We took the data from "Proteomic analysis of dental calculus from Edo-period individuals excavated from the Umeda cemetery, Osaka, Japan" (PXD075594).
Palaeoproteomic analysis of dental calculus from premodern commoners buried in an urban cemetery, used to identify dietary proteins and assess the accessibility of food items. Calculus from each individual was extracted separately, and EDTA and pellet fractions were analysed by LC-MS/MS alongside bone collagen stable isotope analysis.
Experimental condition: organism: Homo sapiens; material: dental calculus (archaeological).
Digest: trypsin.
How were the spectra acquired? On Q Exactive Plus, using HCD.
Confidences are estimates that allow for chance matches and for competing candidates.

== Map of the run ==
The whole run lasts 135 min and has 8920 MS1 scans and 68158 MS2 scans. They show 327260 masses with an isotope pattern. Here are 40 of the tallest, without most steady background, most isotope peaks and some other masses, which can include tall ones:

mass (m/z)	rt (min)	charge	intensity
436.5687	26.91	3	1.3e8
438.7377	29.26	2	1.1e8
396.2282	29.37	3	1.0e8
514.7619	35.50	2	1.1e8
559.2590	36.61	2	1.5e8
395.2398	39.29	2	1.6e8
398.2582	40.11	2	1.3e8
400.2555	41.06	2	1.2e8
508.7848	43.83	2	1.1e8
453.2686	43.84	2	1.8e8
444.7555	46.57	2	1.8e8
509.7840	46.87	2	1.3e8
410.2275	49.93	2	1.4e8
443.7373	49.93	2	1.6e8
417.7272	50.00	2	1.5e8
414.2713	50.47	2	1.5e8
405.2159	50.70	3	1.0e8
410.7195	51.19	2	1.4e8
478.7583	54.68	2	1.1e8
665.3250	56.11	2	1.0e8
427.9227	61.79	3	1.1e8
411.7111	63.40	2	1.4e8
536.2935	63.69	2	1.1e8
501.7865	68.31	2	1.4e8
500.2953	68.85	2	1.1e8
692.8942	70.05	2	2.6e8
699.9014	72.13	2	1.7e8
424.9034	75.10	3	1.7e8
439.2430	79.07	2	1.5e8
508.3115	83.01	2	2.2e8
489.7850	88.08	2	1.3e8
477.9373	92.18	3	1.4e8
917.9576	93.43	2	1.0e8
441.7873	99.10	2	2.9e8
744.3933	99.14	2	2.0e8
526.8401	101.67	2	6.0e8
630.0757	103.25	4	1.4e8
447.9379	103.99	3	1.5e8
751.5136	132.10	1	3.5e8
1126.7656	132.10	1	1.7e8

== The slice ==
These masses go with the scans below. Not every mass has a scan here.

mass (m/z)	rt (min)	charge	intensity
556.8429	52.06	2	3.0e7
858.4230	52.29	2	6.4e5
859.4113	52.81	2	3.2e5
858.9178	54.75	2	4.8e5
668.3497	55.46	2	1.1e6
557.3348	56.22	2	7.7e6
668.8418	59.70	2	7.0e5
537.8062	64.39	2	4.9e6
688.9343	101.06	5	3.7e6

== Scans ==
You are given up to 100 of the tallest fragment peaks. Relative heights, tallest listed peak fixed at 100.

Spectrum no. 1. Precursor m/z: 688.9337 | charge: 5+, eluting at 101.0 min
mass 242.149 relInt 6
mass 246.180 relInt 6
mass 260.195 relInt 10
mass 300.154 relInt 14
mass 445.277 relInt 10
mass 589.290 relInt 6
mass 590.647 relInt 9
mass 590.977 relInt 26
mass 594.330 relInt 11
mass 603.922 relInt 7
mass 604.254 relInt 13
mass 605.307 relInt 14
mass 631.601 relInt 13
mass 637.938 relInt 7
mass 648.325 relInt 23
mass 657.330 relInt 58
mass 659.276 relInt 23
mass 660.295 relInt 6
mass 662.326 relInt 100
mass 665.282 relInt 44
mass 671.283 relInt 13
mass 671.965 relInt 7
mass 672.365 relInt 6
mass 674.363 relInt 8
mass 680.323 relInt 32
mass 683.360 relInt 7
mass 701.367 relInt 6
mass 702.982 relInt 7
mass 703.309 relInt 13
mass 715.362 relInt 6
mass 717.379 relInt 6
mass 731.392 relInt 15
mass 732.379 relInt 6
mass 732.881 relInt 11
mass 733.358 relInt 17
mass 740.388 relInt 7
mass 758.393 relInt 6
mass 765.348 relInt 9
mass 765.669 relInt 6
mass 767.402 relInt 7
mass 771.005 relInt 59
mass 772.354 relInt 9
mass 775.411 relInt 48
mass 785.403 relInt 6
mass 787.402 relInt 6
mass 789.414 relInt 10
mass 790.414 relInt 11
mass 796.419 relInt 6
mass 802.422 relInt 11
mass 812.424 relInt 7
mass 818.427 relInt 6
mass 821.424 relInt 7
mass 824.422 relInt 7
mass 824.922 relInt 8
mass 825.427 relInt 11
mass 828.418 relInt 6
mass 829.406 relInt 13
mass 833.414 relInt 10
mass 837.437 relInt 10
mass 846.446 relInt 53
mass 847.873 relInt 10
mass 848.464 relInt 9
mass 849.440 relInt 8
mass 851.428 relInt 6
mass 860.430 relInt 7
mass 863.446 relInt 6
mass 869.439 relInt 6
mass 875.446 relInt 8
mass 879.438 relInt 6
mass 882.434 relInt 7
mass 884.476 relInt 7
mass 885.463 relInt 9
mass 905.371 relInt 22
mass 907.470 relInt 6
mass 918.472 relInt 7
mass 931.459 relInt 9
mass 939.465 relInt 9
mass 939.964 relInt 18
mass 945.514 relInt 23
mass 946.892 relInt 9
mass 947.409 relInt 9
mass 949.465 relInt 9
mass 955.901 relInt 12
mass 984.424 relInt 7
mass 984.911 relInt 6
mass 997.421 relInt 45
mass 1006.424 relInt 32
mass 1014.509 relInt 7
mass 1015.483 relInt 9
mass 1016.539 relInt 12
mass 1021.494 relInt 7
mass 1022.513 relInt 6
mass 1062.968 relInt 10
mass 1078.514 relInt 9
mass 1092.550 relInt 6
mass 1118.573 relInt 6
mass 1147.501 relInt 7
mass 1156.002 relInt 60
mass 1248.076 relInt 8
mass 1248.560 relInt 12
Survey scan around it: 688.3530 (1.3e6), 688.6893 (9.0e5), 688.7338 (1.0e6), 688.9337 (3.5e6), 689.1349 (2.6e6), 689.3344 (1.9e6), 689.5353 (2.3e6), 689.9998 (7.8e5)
Candidate: AGYRTMMSHRSGETEDTTIADLAVALGC[Carbamidomethyl]GQIK via the M+1 peak
How sure: probable, 90%
Fragment annotation: {"y2": 260.20, "y4": 445.28, "y5": 605.31, "y6": 662.33, "y7": 775.41, "y8": 846.45, "y9": 945.51, "y10": 1016.54, "b6": 680.32, "b15(2+)": 847.87, "b16(2+)": 905.37, "b16(3+)": 603.92, "b17(2+)": 955.90, "b18(2+)": 1006.42, "b18(3+)": 671.28, "b19(2+)": 1062.97, "b21(2+)": 1156.00, "b21(3+)": 771.01, "b23(2+)": 1248.08, "y7-NH3": 758.39, "b17-H2O(2+)": 946.89, "b17-NH3(2+)": 947.41, "b18-H2O(2+)": 997.42, "b21-NH3(2+)": 1147.50, "internal QI": 242.15, "internal IAD": 300.15, "b16(3+) iso1": 604.25}

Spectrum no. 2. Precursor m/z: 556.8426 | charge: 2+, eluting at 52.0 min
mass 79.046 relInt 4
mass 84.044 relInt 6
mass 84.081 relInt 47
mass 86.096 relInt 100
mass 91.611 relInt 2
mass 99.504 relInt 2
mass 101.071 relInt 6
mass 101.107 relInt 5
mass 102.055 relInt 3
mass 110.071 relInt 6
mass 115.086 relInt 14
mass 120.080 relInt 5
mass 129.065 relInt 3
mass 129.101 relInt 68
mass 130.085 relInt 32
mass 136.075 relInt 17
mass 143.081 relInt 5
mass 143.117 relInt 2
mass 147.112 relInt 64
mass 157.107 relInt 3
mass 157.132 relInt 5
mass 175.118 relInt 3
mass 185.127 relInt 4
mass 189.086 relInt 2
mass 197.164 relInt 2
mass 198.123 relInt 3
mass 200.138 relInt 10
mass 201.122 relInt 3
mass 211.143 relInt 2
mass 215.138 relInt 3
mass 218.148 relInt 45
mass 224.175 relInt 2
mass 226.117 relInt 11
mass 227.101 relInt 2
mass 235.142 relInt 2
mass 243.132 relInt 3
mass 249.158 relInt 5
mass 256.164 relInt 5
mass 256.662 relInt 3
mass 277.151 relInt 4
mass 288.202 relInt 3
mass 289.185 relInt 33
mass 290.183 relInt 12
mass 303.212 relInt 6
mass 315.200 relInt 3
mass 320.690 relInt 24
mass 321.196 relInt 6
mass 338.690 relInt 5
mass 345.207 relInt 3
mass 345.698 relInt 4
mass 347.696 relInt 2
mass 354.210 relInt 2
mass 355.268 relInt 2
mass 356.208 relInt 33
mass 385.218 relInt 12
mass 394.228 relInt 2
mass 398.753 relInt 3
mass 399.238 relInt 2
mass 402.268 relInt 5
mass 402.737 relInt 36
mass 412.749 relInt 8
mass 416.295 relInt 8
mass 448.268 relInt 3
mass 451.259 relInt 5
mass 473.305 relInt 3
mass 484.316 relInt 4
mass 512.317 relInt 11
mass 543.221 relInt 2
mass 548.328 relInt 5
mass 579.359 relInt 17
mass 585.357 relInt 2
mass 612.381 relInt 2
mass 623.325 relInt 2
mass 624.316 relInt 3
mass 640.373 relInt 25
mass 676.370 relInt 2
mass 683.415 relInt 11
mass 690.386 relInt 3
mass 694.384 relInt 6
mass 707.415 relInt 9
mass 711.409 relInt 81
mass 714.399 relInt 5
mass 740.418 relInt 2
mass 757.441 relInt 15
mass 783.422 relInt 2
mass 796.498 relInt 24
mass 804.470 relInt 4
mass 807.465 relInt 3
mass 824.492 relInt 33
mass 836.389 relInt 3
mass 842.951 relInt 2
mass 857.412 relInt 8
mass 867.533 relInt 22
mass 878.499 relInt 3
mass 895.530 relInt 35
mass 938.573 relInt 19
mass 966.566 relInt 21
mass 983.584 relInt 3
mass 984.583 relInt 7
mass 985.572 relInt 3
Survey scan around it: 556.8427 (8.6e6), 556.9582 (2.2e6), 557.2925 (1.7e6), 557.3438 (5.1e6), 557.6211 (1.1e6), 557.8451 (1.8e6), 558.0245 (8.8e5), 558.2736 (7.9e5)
Candidate: RELIQAIAAK
How sure: confident, 99%
Fragment annotation: {"y1": 147.11, "y2": 218.15, "y3": 289.19, "y4": 402.27, "y5": 473.31, "b4": 512.32, "b5": 640.37, "b5(2+)": 320.69, "b6": 711.41, "b6(2+)": 356.21, "b7": 824.49, "b7(2+)": 412.75, "b8": 895.53, "b8(2+)": 448.27, "b9": 966.57, "y1-H2O": 129.10, "y1-NH3": 130.09, "y2-H2O": 200.14, "y2-NH3": 201.12, "b6-NH3": 694.38, "b6-NH3(2+)": 347.70, "b7-NH3": 807.47, "b8-NH3": 878.50, "a5": 612.38, "a6": 683.42, "a7": 796.50, "a8": 867.53, "a9": 938.57, "parent-NH3(2+)": 548.33, "internal AA-CO": 115.09, "internal AA": 143.08, "internal AI-CO": 157.13, "internal AI": 185.13, "internal EL-CO": 215.14, "internal EL": 243.13, "internal AIA": 256.16, "Imm-E-H2O": 84.04, "Imm-K-NH3": 84.08, "Imm-L/I": 86.10, "Imm-Q": 101.07, "Imm-K": 101.11, "Imm-E": 102.06}

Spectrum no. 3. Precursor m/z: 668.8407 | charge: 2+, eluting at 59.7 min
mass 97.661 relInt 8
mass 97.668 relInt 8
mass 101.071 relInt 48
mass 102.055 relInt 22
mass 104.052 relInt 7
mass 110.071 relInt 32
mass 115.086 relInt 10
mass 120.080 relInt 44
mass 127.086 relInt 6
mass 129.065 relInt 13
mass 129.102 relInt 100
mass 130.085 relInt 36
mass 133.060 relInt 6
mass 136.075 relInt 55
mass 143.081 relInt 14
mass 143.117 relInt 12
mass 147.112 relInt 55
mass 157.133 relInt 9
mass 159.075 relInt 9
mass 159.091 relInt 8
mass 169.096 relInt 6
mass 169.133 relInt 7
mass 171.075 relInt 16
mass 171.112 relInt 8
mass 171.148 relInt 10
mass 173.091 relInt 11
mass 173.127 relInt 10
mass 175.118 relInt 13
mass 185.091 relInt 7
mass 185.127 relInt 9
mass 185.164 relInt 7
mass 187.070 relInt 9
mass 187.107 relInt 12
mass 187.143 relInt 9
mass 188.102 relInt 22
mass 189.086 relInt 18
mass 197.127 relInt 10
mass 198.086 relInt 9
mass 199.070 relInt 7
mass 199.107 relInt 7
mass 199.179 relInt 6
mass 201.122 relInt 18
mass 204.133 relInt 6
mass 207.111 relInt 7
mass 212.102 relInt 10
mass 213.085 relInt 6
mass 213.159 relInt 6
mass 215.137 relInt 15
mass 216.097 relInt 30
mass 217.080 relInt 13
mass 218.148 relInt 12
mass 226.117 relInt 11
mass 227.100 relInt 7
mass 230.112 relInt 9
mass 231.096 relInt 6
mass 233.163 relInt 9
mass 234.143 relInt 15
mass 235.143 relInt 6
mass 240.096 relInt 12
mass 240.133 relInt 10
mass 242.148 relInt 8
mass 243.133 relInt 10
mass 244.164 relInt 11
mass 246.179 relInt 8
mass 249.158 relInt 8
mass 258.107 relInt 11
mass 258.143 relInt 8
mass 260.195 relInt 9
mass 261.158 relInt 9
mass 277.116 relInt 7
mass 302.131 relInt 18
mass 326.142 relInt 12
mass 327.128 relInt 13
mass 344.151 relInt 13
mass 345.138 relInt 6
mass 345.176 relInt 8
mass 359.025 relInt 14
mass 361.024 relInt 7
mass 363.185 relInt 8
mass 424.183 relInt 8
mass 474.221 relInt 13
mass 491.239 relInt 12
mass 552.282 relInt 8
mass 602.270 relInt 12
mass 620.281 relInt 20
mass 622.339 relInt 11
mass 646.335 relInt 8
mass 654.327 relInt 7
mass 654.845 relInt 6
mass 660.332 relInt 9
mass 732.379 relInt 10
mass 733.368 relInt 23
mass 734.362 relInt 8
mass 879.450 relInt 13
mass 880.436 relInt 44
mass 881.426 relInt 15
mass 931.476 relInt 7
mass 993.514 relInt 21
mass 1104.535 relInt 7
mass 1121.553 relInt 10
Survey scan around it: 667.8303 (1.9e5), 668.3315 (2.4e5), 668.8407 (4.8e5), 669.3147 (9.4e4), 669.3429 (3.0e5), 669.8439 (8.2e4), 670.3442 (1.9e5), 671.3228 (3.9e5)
Candidate: NTQLFIQ[Deamidated]QESK
How sure: probable, 95%
Fragment annotation: {"y1": 147.11, "y2": 234.14, "y3": 363.19, "y4": 491.24, "y5": 620.28, "y6": 733.37, "y7": 880.44, "y8": 993.51, "b2": 216.10, "b3": 344.15, "y1-H2O": 129.10, "y1-NH3": 130.09, "y3-H2O": 345.18, "y4-NH3": 474.22, "y5-H2O": 602.27, "y5-NH3(2+)": 302.13, "y9-NH3": 1104.54, "y9-H2O(2+)": 552.28, "b2-H2O": 198.09, "b2-NH3": 199.07, "b3-H2O": 326.14, "b3-NH3": 327.13, "a2": 188.10, "parent-NH3(2+)": 660.33, "internal QES": 345.14, "Imm-Q": 101.07, "Imm-E": 102.06, "Imm-F": 120.08}

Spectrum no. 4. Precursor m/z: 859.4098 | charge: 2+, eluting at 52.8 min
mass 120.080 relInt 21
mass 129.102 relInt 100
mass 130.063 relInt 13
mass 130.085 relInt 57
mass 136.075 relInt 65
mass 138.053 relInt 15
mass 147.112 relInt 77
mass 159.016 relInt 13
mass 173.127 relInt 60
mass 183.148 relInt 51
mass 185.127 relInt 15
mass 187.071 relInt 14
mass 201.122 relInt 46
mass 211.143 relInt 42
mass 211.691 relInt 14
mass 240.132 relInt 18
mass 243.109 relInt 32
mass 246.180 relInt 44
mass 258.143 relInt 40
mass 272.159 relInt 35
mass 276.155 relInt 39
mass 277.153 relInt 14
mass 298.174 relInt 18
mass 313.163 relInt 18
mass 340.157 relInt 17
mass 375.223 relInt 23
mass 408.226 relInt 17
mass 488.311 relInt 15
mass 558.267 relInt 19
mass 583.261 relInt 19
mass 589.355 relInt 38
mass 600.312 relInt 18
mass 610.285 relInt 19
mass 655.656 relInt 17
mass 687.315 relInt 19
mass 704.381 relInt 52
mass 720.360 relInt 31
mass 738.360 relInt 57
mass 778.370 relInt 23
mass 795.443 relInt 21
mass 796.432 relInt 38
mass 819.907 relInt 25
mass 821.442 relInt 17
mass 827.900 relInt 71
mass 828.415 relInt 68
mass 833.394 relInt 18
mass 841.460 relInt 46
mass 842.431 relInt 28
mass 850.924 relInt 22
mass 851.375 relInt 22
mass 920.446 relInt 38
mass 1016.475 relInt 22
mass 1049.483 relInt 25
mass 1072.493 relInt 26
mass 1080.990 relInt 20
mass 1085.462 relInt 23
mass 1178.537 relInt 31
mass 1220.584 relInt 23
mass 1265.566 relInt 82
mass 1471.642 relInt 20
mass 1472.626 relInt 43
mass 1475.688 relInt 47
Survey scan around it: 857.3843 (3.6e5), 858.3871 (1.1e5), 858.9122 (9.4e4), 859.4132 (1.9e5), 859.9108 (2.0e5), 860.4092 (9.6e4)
Candidate: GGQPLSEESQ[Deamidated]N[Deamidated]TLVEK
How sure: confident, 98%
Fragment annotation: {"y1": 147.11, "y2": 276.16, "y3": 375.22, "y4": 488.31, "y5": 589.36, "y6": 704.38, "y8": 920.45, "y9": 1049.48, "y10": 1178.54, "y11": 1265.57, "y13": 1475.69, "y13(2+)": 738.36, "b3": 243.11, "b4": 340.16, "y1-H2O": 129.10, "y1-NH3": 130.09, "y2-H2O": 258.14, "internal PLS": 298.17}

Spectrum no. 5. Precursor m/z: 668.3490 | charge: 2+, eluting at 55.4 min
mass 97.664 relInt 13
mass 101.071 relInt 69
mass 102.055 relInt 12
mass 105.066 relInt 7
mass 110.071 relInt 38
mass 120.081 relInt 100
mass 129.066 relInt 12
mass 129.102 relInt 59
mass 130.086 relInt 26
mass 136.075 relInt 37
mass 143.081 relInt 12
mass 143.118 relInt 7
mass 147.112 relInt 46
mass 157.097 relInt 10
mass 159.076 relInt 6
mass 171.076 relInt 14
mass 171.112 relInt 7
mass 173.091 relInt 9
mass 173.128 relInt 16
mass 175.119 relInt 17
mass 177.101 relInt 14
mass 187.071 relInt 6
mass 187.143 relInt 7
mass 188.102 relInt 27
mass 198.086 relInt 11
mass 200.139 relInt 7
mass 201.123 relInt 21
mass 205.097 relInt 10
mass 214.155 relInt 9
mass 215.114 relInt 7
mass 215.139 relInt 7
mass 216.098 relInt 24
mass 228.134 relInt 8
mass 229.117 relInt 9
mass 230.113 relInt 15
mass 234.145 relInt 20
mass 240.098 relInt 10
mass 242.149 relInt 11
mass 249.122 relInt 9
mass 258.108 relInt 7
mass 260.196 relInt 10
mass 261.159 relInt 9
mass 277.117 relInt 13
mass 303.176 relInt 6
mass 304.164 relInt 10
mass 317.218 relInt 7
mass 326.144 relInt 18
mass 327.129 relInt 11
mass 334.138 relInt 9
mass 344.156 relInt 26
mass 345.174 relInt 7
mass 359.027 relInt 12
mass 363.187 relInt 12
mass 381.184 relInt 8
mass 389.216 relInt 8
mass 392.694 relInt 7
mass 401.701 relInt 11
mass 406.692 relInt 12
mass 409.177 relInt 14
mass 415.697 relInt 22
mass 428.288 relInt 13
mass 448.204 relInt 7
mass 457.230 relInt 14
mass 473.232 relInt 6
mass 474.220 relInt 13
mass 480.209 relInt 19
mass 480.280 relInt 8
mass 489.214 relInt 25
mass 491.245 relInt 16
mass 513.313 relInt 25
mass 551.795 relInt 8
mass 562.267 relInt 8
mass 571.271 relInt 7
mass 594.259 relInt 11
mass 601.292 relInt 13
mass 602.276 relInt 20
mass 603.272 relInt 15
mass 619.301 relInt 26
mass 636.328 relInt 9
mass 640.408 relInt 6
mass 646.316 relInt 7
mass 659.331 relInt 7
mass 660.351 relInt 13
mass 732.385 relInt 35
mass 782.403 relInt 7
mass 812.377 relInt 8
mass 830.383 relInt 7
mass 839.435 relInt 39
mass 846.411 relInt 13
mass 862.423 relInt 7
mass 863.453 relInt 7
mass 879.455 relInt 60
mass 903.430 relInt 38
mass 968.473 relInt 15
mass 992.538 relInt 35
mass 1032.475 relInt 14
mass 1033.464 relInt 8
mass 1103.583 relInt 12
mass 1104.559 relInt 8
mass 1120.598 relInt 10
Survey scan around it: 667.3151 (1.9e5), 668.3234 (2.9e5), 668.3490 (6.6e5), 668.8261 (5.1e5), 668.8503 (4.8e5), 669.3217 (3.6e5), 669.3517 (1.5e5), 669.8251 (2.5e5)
Compared with scan 3, the neutral mass is about 0.98 Da lighter. Shared peaks include scan 3's b2, b3, y1, y2, y3 and y4. Moved by the same mass: that scan's y5 to 619.30, y6 to 732.39, y7 to 879.46, y8 to 992.54.
Candidate: NTQLFIQQESK
How sure: confident, 99%
Fragment annotation: {"y1": 147.11, "y2": 234.15, "y3": 363.19, "y4": 491.25, "y5": 619.30, "y6": 732.39, "y7": 879.46, "y8": 992.54, "y9": 1120.60, "b2": 216.10, "b3": 344.16, "y1-H2O": 129.10, "y1-NH3": 130.09, "y3-H2O": 345.17, "y4-H2O": 473.23, "y4-NH3": 474.22, "y5-H2O": 601.29, "y5-NH3": 602.28, "y7-NH3": 862.42, "y9-H2O(2+)": 551.80, "b2-H2O": 198.09, "b3-H2O": 326.14, "b3-NH3": 327.13, "a2": 188.10, "internal QLF": 389.22, "Imm-Q": 101.07, "Imm-E": 102.06, "Imm-F": 120.08}

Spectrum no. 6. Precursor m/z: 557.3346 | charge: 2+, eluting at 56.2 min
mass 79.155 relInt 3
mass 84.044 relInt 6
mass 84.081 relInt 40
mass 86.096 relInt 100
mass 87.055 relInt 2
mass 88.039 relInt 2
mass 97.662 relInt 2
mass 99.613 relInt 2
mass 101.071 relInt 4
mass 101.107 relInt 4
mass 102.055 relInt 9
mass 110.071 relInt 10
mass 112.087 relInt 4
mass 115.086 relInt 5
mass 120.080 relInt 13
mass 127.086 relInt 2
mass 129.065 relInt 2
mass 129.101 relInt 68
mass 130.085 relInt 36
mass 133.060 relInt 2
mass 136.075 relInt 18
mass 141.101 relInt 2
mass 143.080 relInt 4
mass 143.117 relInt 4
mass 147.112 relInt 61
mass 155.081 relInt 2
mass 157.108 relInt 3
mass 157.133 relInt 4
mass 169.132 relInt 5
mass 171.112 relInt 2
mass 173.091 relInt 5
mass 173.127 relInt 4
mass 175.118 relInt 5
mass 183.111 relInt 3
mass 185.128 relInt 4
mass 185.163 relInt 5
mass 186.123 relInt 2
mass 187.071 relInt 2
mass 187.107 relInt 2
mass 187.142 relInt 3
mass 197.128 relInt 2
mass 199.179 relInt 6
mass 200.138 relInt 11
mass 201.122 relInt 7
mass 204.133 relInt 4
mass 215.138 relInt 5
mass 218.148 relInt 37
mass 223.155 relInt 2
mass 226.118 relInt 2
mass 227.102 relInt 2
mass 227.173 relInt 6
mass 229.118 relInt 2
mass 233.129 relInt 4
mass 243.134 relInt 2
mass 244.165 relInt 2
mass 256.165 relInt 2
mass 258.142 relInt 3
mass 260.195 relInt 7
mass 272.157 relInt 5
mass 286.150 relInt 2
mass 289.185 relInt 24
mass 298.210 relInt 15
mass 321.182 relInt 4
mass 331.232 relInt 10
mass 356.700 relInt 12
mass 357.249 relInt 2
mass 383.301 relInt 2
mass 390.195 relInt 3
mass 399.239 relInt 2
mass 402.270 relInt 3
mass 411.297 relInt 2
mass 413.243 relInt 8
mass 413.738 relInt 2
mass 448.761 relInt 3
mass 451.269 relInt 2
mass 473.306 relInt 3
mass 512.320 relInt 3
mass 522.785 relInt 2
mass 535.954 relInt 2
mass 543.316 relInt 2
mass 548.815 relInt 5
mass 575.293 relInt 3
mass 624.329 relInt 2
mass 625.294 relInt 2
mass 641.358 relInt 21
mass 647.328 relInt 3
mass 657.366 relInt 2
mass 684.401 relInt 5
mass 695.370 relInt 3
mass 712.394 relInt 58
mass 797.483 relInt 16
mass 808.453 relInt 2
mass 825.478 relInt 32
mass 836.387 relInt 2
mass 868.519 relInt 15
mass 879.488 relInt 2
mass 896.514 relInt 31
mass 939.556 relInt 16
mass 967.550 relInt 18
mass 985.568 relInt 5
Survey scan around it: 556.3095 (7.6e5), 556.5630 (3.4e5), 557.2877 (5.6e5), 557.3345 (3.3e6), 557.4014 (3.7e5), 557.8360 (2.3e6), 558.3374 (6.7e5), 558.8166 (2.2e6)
Compared with scan 2, the neutral mass is about 0.98 Da heavier. Shared peaks include that scan's b4, y1, y2, y3, y4 and y5. Moved by the same mass, divided by the ion's charge: that scan's b5 to 641.36, b5(2+) to 321.18, b6 to 712.39, b6(2+) to 356.70, b7 to 825.48.
Candidate: RELIQ[Deamidated]AIAAK
How sure: confident, 99%
Fragment annotation: {"y1": 147.11, "y2": 218.15, "y3": 289.19, "y4": 402.27, "y5": 473.31, "b2": 286.15, "b4": 512.32, "b5": 641.36, "b5(2+)": 321.18, "b6": 712.39, "b6(2+)": 356.70, "b7": 825.48, "b7(2+)": 413.24, "b8": 896.51, "b8(2+)": 448.76, "b9": 967.55, "y1-H2O": 129.10, "y1-NH3": 130.09, "y2-H2O": 200.14, "y2-NH3": 201.12, "y3-NH3": 272.16, "b5-NH3": 624.33, "b6-NH3": 695.37, "b7-NH3": 808.45, "b8-NH3": 879.49, "a6": 684.40, "a7": 797.48, "a8": 868.52, "a9": 939.56, "parent-NH3(2+)": 548.82, "internal AA-CO": 115.09, "internal AA": 143.08, "internal AI-CO": 157.13, "internal AI": 185.13, "internal LI-CO": 199.18, "internal EL-CO": 215.14, "internal LI": 227.17, "internal EL": 243.13, "internal AIA": 256.17, "Imm-E-H2O": 84.04, "Imm-K-NH3": 84.08, "Imm-L/I": 86.10, "Imm-K": 101.11, "Imm-E": 102.06, "Imm-R-NH3": 112.09}

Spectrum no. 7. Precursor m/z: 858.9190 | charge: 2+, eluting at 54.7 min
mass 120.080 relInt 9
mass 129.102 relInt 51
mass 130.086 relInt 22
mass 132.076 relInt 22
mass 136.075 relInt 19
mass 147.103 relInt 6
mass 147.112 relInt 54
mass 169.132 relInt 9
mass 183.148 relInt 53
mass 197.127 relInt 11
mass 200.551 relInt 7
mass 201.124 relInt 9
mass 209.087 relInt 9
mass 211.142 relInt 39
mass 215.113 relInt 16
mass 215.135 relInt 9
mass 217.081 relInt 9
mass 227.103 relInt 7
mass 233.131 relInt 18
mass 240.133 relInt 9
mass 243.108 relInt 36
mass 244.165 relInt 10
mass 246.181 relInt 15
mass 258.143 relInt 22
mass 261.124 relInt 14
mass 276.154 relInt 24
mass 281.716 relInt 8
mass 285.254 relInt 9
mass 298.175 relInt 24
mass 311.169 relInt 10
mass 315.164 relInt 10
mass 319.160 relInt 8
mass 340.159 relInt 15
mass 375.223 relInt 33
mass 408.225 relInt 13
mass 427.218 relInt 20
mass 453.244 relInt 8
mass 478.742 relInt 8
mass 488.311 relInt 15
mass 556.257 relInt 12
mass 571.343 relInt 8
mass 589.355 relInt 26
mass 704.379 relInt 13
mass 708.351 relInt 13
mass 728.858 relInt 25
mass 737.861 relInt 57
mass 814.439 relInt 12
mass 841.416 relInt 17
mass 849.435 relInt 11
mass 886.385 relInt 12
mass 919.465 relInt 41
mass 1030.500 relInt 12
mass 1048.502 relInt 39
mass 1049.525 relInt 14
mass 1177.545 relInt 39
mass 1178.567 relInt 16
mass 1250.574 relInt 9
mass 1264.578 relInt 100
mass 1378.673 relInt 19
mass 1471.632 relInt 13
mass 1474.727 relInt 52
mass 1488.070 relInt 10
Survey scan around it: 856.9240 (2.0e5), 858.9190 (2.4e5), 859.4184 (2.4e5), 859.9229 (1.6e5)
Relative to scan 4, the neutral mass is about 0.98 Da lighter. The peaks in common include that scan's b3, b4, y1, y2, y3, y4, y5 and y6. Moved by the same mass: that scan's y8 to 919.47, y9 to 1048.50, y10 to 1177.55, y11 to 1264.58, y13 to 1474.73.
Candidate: GGQPLSEESQN[Deamidated]TLVEK
How sure: confident, 98%
Fragment annotation: {"y1": 147.11, "y2": 276.15, "y3": 375.22, "y4": 488.31, "y5": 589.36, "y6": 704.38, "y8": 919.47, "y9": 1048.50, "y10": 1177.55, "y11": 1264.58, "y13": 1474.73, "y13(2+)": 737.86, "b3": 243.11, "b4": 340.16, "b5": 453.24, "y1-H2O": 129.10, "y1-NH3": 130.09, "y2-H2O": 258.14, "y5-H2O": 571.34, "y7-H2O": 814.44, "y9-H2O": 1030.50, "y13-H2O(2+)": 728.86, "a3": 215.11, "internal PL-CO": 183.15, "internal LS": 201.12, "internal PL": 211.14, "internal SE": 217.08, "internal PLS": 298.18, "internal PLSE": 427.22, "internal PLSEE": 556.26}

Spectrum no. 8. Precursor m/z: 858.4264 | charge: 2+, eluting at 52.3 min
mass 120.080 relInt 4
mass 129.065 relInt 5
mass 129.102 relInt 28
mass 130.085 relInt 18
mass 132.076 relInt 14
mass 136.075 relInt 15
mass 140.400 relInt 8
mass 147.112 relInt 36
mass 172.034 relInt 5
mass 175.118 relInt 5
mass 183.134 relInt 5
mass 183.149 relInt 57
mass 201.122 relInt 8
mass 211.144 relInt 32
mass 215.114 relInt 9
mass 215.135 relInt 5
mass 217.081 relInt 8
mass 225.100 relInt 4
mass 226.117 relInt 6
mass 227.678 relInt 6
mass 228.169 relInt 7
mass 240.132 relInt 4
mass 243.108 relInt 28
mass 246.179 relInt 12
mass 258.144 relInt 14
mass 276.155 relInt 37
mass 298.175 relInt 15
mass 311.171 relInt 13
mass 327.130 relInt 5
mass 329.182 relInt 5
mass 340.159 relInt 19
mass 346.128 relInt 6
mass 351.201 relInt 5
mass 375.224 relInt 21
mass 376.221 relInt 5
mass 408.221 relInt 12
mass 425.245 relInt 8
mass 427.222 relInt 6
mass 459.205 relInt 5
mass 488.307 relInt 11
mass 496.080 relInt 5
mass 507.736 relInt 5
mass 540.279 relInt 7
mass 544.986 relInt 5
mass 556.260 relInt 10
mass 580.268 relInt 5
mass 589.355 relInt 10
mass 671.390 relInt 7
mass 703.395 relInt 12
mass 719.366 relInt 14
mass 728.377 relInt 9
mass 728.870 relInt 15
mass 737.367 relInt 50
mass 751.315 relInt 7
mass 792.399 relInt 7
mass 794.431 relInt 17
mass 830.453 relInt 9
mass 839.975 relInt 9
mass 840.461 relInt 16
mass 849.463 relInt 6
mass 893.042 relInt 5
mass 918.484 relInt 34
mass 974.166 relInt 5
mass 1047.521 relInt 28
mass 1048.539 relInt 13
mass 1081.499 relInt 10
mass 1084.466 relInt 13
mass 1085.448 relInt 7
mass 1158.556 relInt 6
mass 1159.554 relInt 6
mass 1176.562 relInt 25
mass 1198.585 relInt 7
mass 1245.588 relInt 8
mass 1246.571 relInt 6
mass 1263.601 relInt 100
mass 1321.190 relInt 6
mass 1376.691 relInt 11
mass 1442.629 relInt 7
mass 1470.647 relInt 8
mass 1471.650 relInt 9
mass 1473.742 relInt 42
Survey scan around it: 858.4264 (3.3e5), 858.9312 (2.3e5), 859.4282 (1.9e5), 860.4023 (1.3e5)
Compared with scan 7, this peptide measures about 0.99 Da lighter. Shared peaks include that scan's b3, b4, y1, y2, y3, y4 and y5. Moved by the same mass: scan 7's y6 to 703.40, y8 to 918.48, y9 to 1047.52, y10 to 1176.56, y11 to 1263.60.
Candidate: GGQPLSEESQNTLVEK
How sure: confident, 99%
Fragment annotation: {"y1": 147.11, "y2": 276.16, "y3": 375.22, "y4": 488.31, "y5": 589.36, "y6": 703.40, "y8": 918.48, "y9": 1047.52, "y10": 1176.56, "y11": 1263.60, "y12": 1376.69, "y13": 1473.74, "y13(2+)": 737.37, "b3": 243.11, "b4": 340.16, "b6": 540.28, "y1-H2O": 129.10, "y1-NH3": 130.09, "y2-H2O": 258.14, "y10-H2O": 1158.56, "y10-NH3": 1159.55, "y10-NH3(2+)": 580.27, "y11-H2O": 1245.59, "y11-NH3": 1246.57, "y13-H2O(2+)": 728.38, "y13-NH3(2+)": 728.87, "y14-H2O(2+)": 792.40, "b3-H2O": 225.10, "a3": 215.11, "internal PL-CO": 183.15, "internal LS": 201.12, "internal PL": 211.14, "internal SE": 217.08, "internal QP": 226.12, "internal PLS": 298.18, "internal NTL-H2O": 311.17, "internal NTL": 329.18, "internal LSEE": 459.21, "internal PLSEE": 556.26}

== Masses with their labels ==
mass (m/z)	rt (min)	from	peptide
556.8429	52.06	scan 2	RELIQAIAAK
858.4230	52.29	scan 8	GGQPLSEESQNTLVEK
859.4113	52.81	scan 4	GGQPLSEESQ[Deamidated]N[Deamidated]TLVEK
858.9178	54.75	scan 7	GGQPLSEESQN[Deamidated]TLVEK
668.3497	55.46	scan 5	NTQLFIQQESK
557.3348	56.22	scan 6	RELIQ[Deamidated]AIAAK
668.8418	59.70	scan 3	NTQLFIQ[Deamidated]QESK
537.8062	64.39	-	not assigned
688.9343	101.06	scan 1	AGYRTMMSHRSGETEDTTIADLAVALGC[Carbamidomethyl]GQIK via the M+1 peak